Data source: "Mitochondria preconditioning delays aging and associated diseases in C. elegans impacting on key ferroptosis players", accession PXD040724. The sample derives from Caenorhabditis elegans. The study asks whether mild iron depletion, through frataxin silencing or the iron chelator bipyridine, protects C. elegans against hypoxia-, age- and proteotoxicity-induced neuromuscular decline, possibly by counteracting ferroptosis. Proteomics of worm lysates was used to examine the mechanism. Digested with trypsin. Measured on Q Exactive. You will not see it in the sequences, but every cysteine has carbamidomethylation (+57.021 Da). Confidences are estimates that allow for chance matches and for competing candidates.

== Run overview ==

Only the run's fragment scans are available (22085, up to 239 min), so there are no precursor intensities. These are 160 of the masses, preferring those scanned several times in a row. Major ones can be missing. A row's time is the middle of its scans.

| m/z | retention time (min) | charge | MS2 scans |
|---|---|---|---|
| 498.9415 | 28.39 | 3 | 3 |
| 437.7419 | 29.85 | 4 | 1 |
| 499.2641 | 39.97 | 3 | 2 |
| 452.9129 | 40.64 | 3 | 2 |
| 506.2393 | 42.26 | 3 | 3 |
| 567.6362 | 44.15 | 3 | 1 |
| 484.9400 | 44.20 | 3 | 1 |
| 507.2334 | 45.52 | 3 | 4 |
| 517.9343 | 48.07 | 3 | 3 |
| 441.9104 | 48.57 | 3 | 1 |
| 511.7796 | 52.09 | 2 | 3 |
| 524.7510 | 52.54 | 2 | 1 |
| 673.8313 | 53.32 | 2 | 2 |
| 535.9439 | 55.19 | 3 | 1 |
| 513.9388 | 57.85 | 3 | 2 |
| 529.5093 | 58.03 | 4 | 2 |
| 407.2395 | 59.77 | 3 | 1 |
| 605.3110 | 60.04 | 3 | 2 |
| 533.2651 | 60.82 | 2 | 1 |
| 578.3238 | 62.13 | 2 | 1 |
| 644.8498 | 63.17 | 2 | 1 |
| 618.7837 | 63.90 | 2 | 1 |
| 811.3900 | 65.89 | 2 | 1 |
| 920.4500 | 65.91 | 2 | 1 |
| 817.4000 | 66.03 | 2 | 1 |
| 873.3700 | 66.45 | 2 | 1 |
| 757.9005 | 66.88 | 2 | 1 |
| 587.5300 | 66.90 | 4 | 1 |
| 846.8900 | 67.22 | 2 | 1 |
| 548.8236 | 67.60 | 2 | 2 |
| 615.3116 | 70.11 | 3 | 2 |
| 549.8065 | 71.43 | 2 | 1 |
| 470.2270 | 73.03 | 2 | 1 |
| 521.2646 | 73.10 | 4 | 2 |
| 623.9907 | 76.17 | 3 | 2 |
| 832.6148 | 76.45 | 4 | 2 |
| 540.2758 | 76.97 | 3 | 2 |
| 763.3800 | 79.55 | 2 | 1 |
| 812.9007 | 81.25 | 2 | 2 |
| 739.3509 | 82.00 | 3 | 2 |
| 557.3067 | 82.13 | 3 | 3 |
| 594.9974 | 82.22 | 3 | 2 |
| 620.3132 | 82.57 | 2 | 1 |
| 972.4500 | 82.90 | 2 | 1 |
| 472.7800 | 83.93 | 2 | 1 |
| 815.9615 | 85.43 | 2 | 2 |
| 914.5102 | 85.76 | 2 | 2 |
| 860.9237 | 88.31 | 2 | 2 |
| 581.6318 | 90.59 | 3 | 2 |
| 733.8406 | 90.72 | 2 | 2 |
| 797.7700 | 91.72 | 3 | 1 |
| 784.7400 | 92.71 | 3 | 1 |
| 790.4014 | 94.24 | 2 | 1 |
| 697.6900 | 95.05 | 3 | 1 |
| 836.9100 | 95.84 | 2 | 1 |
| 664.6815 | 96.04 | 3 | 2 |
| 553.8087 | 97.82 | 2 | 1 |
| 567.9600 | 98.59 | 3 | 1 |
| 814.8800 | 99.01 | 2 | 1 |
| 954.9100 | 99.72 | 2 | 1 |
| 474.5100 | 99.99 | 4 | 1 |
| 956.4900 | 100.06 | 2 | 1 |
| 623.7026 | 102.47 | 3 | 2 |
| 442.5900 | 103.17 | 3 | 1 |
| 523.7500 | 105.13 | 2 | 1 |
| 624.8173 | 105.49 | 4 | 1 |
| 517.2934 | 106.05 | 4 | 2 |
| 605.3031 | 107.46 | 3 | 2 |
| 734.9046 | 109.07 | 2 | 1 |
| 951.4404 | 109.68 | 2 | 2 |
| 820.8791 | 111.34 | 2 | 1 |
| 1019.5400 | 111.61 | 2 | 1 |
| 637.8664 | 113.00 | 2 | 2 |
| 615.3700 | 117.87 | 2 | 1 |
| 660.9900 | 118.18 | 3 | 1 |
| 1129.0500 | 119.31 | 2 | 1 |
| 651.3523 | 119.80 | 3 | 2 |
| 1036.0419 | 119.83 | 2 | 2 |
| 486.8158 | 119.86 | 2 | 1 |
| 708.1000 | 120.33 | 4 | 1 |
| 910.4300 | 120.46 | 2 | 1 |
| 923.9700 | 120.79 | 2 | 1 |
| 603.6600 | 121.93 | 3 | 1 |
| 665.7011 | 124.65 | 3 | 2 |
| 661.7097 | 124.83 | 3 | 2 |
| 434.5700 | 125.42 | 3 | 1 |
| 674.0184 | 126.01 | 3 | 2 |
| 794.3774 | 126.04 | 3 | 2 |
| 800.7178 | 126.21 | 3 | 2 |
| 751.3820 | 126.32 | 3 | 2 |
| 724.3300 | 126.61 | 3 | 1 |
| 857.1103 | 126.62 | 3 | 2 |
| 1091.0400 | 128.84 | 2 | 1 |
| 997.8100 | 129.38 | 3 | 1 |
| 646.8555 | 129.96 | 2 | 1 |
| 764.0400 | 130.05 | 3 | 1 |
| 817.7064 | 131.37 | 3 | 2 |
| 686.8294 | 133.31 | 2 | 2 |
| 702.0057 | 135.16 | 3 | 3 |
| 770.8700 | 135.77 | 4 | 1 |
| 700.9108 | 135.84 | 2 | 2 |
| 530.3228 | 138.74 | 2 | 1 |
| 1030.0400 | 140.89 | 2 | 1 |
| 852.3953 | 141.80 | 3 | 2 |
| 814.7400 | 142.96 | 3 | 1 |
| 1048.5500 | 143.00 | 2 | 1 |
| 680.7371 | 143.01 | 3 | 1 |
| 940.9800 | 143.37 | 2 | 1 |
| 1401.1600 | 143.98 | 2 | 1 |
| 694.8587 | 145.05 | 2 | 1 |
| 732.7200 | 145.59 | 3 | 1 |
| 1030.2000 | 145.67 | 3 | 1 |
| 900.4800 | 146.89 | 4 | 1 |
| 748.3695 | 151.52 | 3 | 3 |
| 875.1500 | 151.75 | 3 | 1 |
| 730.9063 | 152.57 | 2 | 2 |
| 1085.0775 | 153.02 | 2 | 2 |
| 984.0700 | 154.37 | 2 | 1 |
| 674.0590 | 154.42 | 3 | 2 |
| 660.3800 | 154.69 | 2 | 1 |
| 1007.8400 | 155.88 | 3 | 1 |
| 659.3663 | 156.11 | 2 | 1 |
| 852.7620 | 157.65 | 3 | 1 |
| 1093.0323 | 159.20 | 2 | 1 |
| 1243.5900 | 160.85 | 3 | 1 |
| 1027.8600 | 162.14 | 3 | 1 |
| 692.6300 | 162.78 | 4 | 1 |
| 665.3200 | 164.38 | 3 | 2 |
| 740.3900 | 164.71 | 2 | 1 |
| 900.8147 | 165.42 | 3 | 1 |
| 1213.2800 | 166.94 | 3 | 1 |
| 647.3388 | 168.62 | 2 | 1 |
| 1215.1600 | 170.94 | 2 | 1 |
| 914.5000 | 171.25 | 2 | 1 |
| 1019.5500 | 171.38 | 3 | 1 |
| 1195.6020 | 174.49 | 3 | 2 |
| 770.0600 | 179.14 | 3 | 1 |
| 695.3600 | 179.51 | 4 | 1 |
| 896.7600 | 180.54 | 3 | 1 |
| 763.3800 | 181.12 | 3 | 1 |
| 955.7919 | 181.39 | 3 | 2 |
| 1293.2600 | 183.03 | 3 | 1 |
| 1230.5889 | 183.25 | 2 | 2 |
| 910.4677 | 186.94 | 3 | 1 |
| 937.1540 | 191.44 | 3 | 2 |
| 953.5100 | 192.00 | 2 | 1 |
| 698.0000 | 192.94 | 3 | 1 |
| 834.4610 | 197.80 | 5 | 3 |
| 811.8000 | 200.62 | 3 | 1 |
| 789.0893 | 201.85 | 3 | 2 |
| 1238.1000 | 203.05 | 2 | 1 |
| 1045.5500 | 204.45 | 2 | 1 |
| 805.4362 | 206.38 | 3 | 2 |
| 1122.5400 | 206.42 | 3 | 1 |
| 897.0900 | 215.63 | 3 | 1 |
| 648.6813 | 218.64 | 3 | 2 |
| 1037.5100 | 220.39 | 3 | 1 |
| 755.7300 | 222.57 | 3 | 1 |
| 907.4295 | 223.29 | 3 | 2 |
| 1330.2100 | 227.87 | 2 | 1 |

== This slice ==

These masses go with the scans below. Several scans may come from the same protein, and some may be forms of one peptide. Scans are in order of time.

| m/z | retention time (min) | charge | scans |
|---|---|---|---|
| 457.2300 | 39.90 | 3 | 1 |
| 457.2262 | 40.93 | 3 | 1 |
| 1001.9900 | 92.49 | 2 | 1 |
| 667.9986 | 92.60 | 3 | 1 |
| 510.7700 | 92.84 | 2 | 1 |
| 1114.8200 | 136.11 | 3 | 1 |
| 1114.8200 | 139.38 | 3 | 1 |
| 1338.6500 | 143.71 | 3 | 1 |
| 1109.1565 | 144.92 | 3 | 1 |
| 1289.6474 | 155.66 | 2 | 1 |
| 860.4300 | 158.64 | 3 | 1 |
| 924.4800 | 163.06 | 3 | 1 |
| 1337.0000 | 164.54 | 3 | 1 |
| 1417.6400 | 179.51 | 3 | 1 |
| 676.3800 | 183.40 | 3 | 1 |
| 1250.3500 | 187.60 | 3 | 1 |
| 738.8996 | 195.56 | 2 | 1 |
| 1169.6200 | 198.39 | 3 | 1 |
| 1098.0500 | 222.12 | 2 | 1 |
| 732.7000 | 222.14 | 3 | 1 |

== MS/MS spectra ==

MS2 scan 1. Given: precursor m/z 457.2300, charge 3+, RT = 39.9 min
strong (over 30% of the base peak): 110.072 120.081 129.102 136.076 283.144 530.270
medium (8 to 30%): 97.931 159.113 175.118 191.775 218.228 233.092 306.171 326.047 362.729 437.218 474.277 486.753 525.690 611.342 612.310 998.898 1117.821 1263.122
Fragment assignments: y1+ +R at 175.12, y4+ +GNK at 474.28, y5+ +H at 611.34, y5++ at 306.17, y7++ +FD at 437.22, y8++ +V at 486.75, y9++ +S at 530.27, a2+ at 283.14, imm. H at 110.07, imm. F at 120.08, imm. Y at 136.08
Proposed sequence: FYSVFDHGNKR (prob. 90%)
Protein: Aspartic protease 3 (asp-3, P55956)

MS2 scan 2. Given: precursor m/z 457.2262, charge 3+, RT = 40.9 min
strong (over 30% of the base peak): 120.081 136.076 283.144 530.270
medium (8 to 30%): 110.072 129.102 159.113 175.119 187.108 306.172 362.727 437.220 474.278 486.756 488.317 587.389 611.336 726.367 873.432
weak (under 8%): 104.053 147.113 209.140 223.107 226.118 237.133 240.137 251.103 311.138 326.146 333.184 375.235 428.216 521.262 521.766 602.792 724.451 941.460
Same precursor as scan 1. Shared peaks include scan 1's y1+, y4+, y5+, y5++, y7++, y8++ and y9++.
Fragment assignments: y1+ +R at 175.12, y4+ +GNK at 474.28, y5+ +H at 611.34, y5++ at 306.17, y6+ +D at 726.37, y7+ +F at 873.43, y7++ at 437.22, y8++ +V at 486.76, y9++ +S at 530.27, b2+ +FY at 311.14, y7-H2O++ at 428.22, y9-H2O++ at 521.26, y10-H2O++ at 602.79, a2+ at 283.14, internal SV-CO at 159.11, internal SV at 187.11, internal YS-CO at 223.11, internal YS at 251.10, imm. H at 110.07, imm. F at 120.08, imm. Y at 136.08
Proposed sequence: FYSVFDHGNKR (prob. 99%)
Protein: Aspartic protease 3 (asp-3, P55956)

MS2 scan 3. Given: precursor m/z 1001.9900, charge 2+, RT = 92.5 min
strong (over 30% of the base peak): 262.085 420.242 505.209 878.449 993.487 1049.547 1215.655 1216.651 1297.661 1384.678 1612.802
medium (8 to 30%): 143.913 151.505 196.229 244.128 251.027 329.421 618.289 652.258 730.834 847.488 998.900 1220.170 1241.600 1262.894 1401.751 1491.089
Fragment assignments: y4+ at 420.24, y8+ at 847.49, y10+ +SD at 1049.55, y12+ +TF at 1297.66, y13+ +S at 1384.68, y15+ +DL at 1612.80, b2+ +TC at 262.09, b4+ +KD at 505.21, b5+ +L at 618.29, internal KD at 244.13
Proposed sequence: TCKDLSTFSDSLNITATK picked at isotope +1 (prob. 90%)
Protein: Proliferating cell nuclear antigen (pcn-1, O02115)

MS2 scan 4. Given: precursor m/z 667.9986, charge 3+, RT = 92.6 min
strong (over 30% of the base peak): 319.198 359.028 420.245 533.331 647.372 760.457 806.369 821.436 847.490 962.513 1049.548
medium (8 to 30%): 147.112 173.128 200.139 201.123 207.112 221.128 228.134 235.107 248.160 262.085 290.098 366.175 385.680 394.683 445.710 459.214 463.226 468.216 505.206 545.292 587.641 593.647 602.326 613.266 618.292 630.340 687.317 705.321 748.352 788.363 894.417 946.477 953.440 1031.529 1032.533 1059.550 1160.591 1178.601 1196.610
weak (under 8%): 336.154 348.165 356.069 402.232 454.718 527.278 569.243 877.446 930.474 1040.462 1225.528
Fragment assignments: y1+ +K at 147.11, y2+ +T at 248.16, y3+ +A at 319.20, y4+ +T at 420.25, y5+ +I at 533.33, y6+ +N at 647.37, y7+ +L at 760.46, y8+ +S at 847.49, y9+ +D at 962.51, y10+ +S at 1049.55, y11+ +F at 1196.61, b2+ +TC at 262.09, b4+ +KD at 505.21, b5+ +L at 618.29, b6+ +S at 705.32, b7+ +T at 806.37, b8+ +F at 953.44, b9+ +S at 1040.46, y4-H2O+ at 402.23, y6-NH3+ at 630.34, y10-H2O+ at 1031.53, y11-H2O+ at 1178.60, b6-H2O+ at 687.32, b7-H2O+ at 788.36, b7-H2O++ at 394.68, b8-H2O++ at 468.22, b10-H2O++ at 569.24, internal LS-CO at 173.13, internal LN-CO at 200.14, internal LS at 201.12, internal FS-CO at 207.11, internal LN at 228.13, internal FS at 235.11, internal SDS at 290.10, internal STF at 336.15, y10-H2O+ isotope at 1032.53
Proposed sequence: TCKDLSTFSDSLNITATK (prob. 99%)
Protein: Proliferating cell nuclear antigen (pcn-1, O02115)

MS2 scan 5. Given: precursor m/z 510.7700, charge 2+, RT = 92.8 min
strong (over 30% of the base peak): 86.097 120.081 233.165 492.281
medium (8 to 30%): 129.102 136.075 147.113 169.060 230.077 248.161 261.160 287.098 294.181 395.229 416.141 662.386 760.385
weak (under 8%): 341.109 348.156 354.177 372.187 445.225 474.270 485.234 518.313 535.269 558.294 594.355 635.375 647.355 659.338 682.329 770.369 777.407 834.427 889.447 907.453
Fragment assignments: y1+ +K at 147.11, y2+ +T at 248.16, y3+ +F at 395.23, y4+ +Y at 558.29, y5+ +T at 659.34, y6+ +T at 760.39, y7+ +F at 907.45, b2+ +LF at 261.16, y1-H2O+ at 129.10, y6-NH3++ at 372.19, y7-H2O+ at 889.45, y7-H2O++ at 445.23, a2+ at 233.17, imm. L/I at 86.10, imm. F at 120.08, imm. Y at 136.08
Proposed sequence: LFTTYFTK (prob. 90%)
Protein: Peptidase A1 domain-containing protein (asp-8, O16338)

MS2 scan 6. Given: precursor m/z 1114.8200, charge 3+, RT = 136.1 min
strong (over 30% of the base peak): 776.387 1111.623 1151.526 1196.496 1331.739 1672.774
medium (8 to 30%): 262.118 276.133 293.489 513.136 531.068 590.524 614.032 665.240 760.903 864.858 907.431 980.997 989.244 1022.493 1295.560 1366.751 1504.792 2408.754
Fragment assignments: y7+ at 776.39, y8+ +M at 907.43, y10+ +CE at 1196.50, y11+ +V at 1295.56
Proposed sequence: MM[+15.9949]DIDSEHLGIPDQDYAVVCEMPAGEFQK picked at isotope +1 (prob. 40%); M[+15.9949]MDIDSEHLGIPDQDYAVVCEMPAGEFQK picked at isotope +1 (prob. 15%); something unlisted (prob. 45%)
Protein: Proliferating cell nuclear antigen (pcn-1, O02115), if the peptide is right

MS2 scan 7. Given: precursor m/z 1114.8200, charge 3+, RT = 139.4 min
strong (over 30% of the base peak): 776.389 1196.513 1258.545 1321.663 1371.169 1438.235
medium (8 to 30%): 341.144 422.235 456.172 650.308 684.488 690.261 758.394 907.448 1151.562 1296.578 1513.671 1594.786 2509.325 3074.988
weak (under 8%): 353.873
Fragment assignments: y3+ +FQK at 422.24, y7+ at 776.39, y8+ +M at 907.45, y10+ +CE at 1196.51, b11+ at 1258.55, y7-H2O+ at 758.39, internal PDQ at 341.14, internal PDQD at 456.17
Proposed sequence: MM[+15.9949]DIDSEHLGIPDQDYAVVCEMPAGEFQK picked at isotope +1 (prob. 30%); M[+15.9949]MDIDSEHLGIPDQDYAVVCEMPAGEFQK picked at isotope +1 (prob. 25%); something unlisted (prob. 45%)
Protein: Proliferating cell nuclear antigen (pcn-1, O02115), if the peptide is right

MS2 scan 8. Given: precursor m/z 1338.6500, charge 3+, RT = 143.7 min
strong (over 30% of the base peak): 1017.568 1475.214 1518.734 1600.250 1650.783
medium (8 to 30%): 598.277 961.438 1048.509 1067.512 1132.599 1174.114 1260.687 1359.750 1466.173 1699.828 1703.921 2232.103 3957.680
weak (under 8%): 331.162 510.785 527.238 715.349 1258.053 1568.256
Fragment assignments: y9+ at 1017.57, y10+ +D at 1132.60, y11+ +K at 1260.69, y12+ +V at 1359.75, y21++ at 1174.11, y31++ at 1699.83, b8+ at 715.35, b7-H2O+ at 598.28, b11-H2O+ at 1048.51, internal GSSV at 331.16
Proposed sequence: GDIGSSVVTYSPSSNTDDETEAVTLEVKDPVNVNFSIK (prob. 60%); something unlisted (prob. 40%)
Protein: Proliferating cell nuclear antigen (pcn-1, O02115), if the peptide is right

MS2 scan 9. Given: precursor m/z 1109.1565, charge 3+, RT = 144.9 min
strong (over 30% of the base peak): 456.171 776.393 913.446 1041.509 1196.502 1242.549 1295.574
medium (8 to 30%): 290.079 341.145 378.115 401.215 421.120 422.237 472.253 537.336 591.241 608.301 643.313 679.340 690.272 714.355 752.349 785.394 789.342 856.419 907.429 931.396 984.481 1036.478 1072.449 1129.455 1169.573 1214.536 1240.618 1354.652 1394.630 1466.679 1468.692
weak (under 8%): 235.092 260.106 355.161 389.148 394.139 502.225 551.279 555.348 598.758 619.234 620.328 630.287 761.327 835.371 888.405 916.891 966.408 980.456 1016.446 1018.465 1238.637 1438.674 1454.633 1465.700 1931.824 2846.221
Fragment assignments: y3+ +FQK at 422.24, y4+ +E at 551.28, y5+ +G at 608.30, y6+ +A at 679.34, y7+ +P at 776.39, y8+ +M at 907.43, y9+ +E at 1036.48, y10+ +C at 1196.50, y10++ at 598.76, y11+ +V at 1295.57, y12+ +V at 1394.63, y13+ +A at 1465.70, b3+ +MMD at 378.12, b9+ at 1072.45, b10+ +G at 1129.46, b11+ +I at 1242.55, b13+ +PD at 1454.63, b17+ at 1931.82, b17++ at 966.41, y9-H2O+ at 1018.47, a2+ at 235.09, internal VC at 260.11, internal CE at 290.08, internal PDQ at 341.15, internal PAGE at 355.16, internal VCE at 389.15, internal CEM at 421.12, internal PDQD at 456.17, internal PAGEF at 502.23, internal PDQDY at 619.23, internal PAGEFQ at 630.29, internal PDQDYA at 690.27
Proposed sequence: MMDIDSEHLGIPDQDYAVVCEMPAGEFQK (prob. 99%)
Protein: Proliferating cell nuclear antigen (pcn-1, O02115)

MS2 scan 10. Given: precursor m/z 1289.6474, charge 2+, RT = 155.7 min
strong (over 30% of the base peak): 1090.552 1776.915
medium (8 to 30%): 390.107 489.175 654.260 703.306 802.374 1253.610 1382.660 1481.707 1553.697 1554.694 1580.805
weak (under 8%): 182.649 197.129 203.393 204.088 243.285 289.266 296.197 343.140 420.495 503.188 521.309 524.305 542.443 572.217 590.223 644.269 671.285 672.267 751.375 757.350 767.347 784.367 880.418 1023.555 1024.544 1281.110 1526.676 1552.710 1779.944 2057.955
Fragment assignments: y6+ at 751.38, y7+ +E at 880.42, y9+ +PI at 1090.55, y10+ +Y at 1253.61, y11+ +E at 1382.66, y12+ +V at 1481.71, y13+ +V at 1580.81, y15+ +PV at 1776.92, b6+ at 703.31, b7+ +V at 802.37, b3-H2O+ at 296.20, b7-H2O+ at 784.37, internal VP at 197.13, internal CND at 390.11, internal CNDV at 489.18, internal LCND at 503.19, internal PVVVE at 524.31
Proposed sequence: LSLCNDVPVVVEYPIEENGYLR (prob. 90%)
Protein: Proliferating cell nuclear antigen (pcn-1, O02115)

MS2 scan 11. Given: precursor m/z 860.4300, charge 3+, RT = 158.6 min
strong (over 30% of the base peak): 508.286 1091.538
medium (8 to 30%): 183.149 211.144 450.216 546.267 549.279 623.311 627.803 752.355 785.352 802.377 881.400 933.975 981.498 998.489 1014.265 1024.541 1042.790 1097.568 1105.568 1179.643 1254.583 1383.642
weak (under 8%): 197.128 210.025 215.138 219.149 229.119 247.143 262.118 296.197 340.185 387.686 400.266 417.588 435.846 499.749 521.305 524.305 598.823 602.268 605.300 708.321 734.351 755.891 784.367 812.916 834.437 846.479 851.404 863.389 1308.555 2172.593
Compared with scan 10, this peptide measures about 0.99 Da heavier. Recurring here: scan 10's b7+. Shifted by that mass: scan 10's y6+ to 752.36, y7+ to 881.40, y9+ to 1091.54, y10+ to 1254.58, y11+ to 1383.64.
Fragment assignments: y4+ at 508.29, y5+ +N[+0.9840] at 623.31, y6+ +E at 752.36, y7+ +E at 881.40, y9+ +PI at 1091.54, y9++ at 546.27, y10+ +Y at 1254.58, y10++ at 627.80, y11+ +E at 1383.64, b7+ at 802.38, b9+ +PV at 998.49, b10+ +V at 1097.57, y6-H2O+ at 734.35, y7-H2O+ at 863.39, b3-H2O+ at 296.20, b7-H2O+ at 784.37, b7-NH3+ at 785.35, internal PI-CO at 183.15, internal VP at 197.13, internal PI at 211.14, internal VE at 229.12, internal PIE at 340.19, internal PVVVE at 524.31
Proposed sequence: LSLCNDVPVVVEYPIEEN[+0.9840]GYLR (prob. 90%)
Protein: Proliferating cell nuclear antigen (pcn-1, O02115)

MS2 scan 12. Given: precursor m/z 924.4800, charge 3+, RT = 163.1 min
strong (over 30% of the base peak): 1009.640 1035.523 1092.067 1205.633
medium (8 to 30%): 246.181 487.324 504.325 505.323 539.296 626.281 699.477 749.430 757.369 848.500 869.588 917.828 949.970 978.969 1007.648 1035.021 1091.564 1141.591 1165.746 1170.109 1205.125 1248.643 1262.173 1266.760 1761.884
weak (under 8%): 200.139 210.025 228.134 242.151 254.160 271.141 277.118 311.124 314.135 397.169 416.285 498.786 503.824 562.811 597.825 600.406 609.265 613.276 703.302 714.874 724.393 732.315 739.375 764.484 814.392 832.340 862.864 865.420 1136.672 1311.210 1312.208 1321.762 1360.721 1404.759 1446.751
Fragment assignments: y2+ +VK at 246.18, y4+ +GI at 416.29, y5+ +A at 487.32, y6+ +L at 600.41, y7+ +V at 699.48, y10+ +PNV at 1009.64, y10++ at 505.32, b3-NH3+ at 314.14, b7-H2O+ at 757.37, internal LAG at 242.15
Proposed sequence: TQTETTIPDTSSGWTGVPNVVLAGIVK (prob. 90%)
Protein: Peptidase A1 domain-containing protein (asp-8, O16338)

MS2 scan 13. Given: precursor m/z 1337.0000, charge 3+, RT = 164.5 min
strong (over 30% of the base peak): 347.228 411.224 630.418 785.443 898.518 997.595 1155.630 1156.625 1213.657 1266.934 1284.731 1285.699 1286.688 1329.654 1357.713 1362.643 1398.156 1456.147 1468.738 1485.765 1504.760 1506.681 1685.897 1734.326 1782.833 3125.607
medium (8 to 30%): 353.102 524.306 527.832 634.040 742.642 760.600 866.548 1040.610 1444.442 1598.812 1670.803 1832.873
Fragment assignments: y3+ +SLK at 347.23, y6+ +ALV at 630.42, y8+ +HV at 866.55, y10+ +SS at 1040.61, y11+ +D at 1155.63, y12+ +M at 1286.69, y13+ +A at 1357.71, y14+ +Q at 1485.77, y16+ +SL at 1685.90, y25++ at 1362.64, y26++ +A at 1398.16, b7+ at 785.44, b8+ +L at 898.52, b9+ +V at 997.60, b11+ +TD at 1213.66, y14-NH3+ at 1468.74, b4-H2O+ at 411.22, b5-H2O+ at 524.31, y11+ isotope at 1156.63
Proposed sequence: IVESIKDLVTDAPFDCSETAMSLQAMDSSHVALVSLK picked at isotope +1 (prob. 90%)
Protein: Proliferating cell nuclear antigen (pcn-1, O02115)

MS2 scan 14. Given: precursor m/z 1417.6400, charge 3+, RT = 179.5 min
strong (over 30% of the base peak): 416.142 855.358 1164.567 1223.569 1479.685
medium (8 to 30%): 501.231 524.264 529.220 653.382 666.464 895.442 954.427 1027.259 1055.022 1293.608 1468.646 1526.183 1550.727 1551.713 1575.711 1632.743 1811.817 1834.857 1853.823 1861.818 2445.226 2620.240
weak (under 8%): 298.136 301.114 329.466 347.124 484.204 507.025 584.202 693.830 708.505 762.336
Fragment assignments: y3+ +YWR at 524.26, y6+ +SED at 855.36, y7+ +V at 954.43, y9+ +PL at 1164.57, y10+ +E at 1293.61, y11+ +W at 1479.69, y12+ +A at 1550.73, y15+ +GNI at 1834.86, y24++ at 1468.65, y26++ +TL at 1575.71, y32++ at 1861.82, b3+ +DAN at 301.11, b4+ +D at 416.14, b5+ +I at 529.22, a5+ at 501.23
Proposed sequence: DANDITN[+0.9840]GGEITLCDTDPNHYVGNIAWEPLVSEDYWR (prob. 55%); DANDITNGGEITLCDTDPN[+0.9840]HYVGNIAWEPLVSEDYWR (prob. 25%); DANDITNGGEITLCDTDPNHYVGNIAWEPLVSEDYWR picked at isotope +1 (prob. 5%); something unlisted (prob. 15%)
Protein: Aspartic protease 3 (asp-3, P55956)

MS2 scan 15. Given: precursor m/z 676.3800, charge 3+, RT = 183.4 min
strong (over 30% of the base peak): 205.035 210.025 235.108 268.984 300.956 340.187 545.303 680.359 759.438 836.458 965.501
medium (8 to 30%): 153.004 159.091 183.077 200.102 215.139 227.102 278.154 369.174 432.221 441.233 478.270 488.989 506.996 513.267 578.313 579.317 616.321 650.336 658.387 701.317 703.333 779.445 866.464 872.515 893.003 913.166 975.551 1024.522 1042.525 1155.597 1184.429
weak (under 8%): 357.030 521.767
Fragment assignments: y3+ +EQR at 432.22, y4+ +L at 545.30, y5+ +L at 658.39, y6+ +T at 759.44, y7+ +L at 872.52, y13++ at 836.46, y14++ +I at 893.00, b8+ at 1042.53, b8++ at 521.77, b9+ +L at 1155.60, b9++ at 578.31, b8-H2O+ at 1024.52, a2+ at 215.14, imm. W at 159.09
Proposed sequence: EIIDRWTQLLTLLEQR (prob. 99%)
Protein: Spectrin beta chain (sma-1, G5EFW3)

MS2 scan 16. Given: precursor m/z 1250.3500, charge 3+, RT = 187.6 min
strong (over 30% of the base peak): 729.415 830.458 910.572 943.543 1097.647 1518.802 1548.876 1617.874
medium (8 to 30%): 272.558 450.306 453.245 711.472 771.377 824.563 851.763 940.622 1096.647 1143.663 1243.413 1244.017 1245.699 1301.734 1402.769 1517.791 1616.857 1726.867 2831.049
Fragment assignments: y7+ at 729.42, y8+ +T at 830.46, y9+ +L at 943.54, y11+ +SL at 1143.66, y13+ +GT at 1301.73, y14+ +T at 1402.77, y15+ +D at 1517.79, y16+ +V at 1616.86, b7+ at 711.47, b8+ +I at 824.56, b11+ +DGT at 1097.65, p-H2O+++ at 1244.02, y15+ isotope at 1518.80
Proposed sequence: IKLASVVIDGTTYTSGPIDSIVDTGTSLLTGPTDVIK picked at isotope +1 (prob. 90%)
Protein: Aspartic protease 3 (asp-3, P55956)

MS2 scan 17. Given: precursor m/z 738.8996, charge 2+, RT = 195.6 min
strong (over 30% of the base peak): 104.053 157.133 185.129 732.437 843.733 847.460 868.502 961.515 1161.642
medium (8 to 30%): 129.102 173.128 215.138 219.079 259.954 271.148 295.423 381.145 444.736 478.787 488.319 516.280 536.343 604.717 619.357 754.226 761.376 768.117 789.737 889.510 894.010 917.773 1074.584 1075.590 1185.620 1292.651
Fragment assignments: y4+ at 488.32, y5+ +M at 619.36, y6+ +L at 732.44, y7+ +D at 847.46, y8+ +N at 961.52, y9+ +L at 1074.58, y10+ +S at 1161.64, y11+ +M at 1292.65, b2+ +AL at 185.13, b5+ +MSL at 516.28, a2+ at 157.13, internal MS at 219.08, imm. M at 104.05
Proposed sequence: ALMSLNDLMSLLR (prob. 99%)
Protein: Spectrin beta chain (sma-1, G5EFW3)

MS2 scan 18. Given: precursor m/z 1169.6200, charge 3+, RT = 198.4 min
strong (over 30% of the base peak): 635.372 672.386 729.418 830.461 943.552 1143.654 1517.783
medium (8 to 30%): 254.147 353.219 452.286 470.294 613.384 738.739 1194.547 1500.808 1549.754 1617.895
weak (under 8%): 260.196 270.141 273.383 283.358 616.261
Fragment assignments: y2+ +IK at 260.20, y6+ at 672.39, y7+ +G at 729.42, y8+ +T at 830.46, y9+ +L at 943.55, y11+ +SL at 1143.65, y15+ at 1517.78, b5+ at 470.29, y15-NH3+ at 1500.81, b3-H2O+ at 254.15, b4-H2O+ at 353.22, b5-H2O+ at 452.29
Proposed sequence: LASVVIDGTTYTSGPIDSIVDTGTSLLTGPTDVIK (prob. 60%); something unlisted (prob. 40%)
Protein: Aspartic protease 3 (asp-3, P55956), if the peptide is right

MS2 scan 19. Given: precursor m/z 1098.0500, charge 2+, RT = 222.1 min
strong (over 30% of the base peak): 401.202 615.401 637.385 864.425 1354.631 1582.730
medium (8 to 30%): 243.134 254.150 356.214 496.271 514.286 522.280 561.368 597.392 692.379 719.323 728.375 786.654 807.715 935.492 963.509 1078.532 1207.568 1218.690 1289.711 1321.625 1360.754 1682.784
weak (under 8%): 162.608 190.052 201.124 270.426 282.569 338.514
Fragment assignments: y4+ at 522.28, y6+ +GI at 692.38, y8+ +GD at 864.43, y9+ +V at 963.51, y10+ +D at 1078.53, y11+ +E at 1207.57, y12+ +F at 1354.63, y14+ +DL at 1582.73, b4+ at 401.20, b5+ +I at 514.29, b7+ +VD at 728.38, b3-H2O+ at 254.15, b5-H2O+ at 496.27, internal SL at 201.12, internal LE at 243.13, internal LEI at 356.21
Proposed sequence: ASLEIVDLFEDVGDGIMLMK (prob. 99%)
Protein: Spectrin beta chain (sma-1, G5EFW3)

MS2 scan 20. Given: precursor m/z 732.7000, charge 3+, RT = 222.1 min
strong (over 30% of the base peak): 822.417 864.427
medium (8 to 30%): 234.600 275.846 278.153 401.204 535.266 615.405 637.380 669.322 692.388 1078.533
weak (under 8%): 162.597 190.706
Fragment assignments: y2+ +MK at 278.15, y6+ at 692.39, y8+ +GD at 864.43, y10+ +DV at 1078.53, b4+ at 401.20, y12-NH3++ at 669.32
Proposed sequence: ASLEIVDLFEDVGDGIMLMK picked at isotope +1 (prob. 90%)
Protein: Spectrin beta chain (sma-1, G5EFW3)

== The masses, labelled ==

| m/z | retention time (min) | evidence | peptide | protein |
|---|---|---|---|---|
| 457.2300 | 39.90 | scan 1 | FYSVFDHGNKR | asp-3 |
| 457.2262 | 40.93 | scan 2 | FYSVFDHGNKR | asp-3 |
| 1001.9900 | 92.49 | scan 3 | TCKDLSTFSDSLNITATK picked at isotope +1 | pcn-1 |
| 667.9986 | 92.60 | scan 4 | TCKDLSTFSDSLNITATK | pcn-1 |
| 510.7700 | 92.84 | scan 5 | LFTTYFTK | asp-8 |
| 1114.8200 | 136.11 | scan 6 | MM[+15.9949]DIDSEHLGIPDQDYAVVCEMPAGEFQK picked at isotope +1 (only a guess) | pcn-1, if the peptide is right |
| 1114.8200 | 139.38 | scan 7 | MM[+15.9949]DIDSEHLGIPDQDYAVVCEMPAGEFQK picked at isotope +1 (only a guess) | pcn-1, if the peptide is right |
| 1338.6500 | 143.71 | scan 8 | GDIGSSVVTYSPSSNTDDETEAVTLEVKDPVNVNFSIK (uncertain) | pcn-1, if the peptide is right |
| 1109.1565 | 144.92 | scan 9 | MMDIDSEHLGIPDQDYAVVCEMPAGEFQK | pcn-1 |
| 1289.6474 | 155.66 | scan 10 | LSLCNDVPVVVEYPIEENGYLR | pcn-1 |
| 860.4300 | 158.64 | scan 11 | LSLCNDVPVVVEYPIEEN[+0.9840]GYLR | pcn-1 |
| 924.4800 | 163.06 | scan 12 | TQTETTIPDTSSGWTGVPNVVLAGIVK | asp-8 |
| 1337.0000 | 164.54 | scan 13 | IVESIKDLVTDAPFDCSETAMSLQAMDSSHVALVSLK picked at isotope +1 | pcn-1 |
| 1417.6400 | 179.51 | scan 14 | DANDITN[+0.9840]GGEITLCDTDPNHYVGNIAWEPLVSEDYWR (uncertain) | asp-3 |
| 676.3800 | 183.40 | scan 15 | EIIDRWTQLLTLLEQR | sma-1 |
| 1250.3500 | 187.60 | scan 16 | IKLASVVIDGTTYTSGPIDSIVDTGTSLLTGPTDVIK picked at isotope +1 | asp-3 |
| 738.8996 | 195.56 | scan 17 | ALMSLNDLMSLLR | sma-1 |
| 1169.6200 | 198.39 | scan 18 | LASVVIDGTTYTSGPIDSIVDTGTSLLTGPTDVIK (uncertain) | asp-3, if the peptide is right |
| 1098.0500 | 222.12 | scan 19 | ASLEIVDLFEDVGDGIMLMK | sma-1 |
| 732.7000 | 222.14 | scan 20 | ASLEIVDLFEDVGDGIMLMK picked at isotope +1 | sma-1 |

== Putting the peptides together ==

- Scans 1, 2, 14 and 16: 3 peptides of Aspartic protease 3 (asp-3, P55956). These scans cover residues 220-293 and 378-388 of its 398 residues. Scan 18 may belong here too.
- Scans 3, 4, 9, 10, 11 and 13: 4 peptides of Proliferating cell nuclear antigen (pcn-1, O02115). These scans cover residues 15-51, 119-165 and 228-249 of its 263 residues. Scans 6, 7 and 8 may belong here too.
- Scans 5 and 12: 2 peptides of Peptidase A1 domain-containing protein (asp-8, O16338). These scans cover residues 202-209 and 261-287 of its 386 residues.
- Scans 15, 17, 19 and 20: 3 peptides of Spectrin beta chain (sma-1, G5EFW3). These scans cover residues 171-190, 606-621 and 624-636 of its 4166 residues.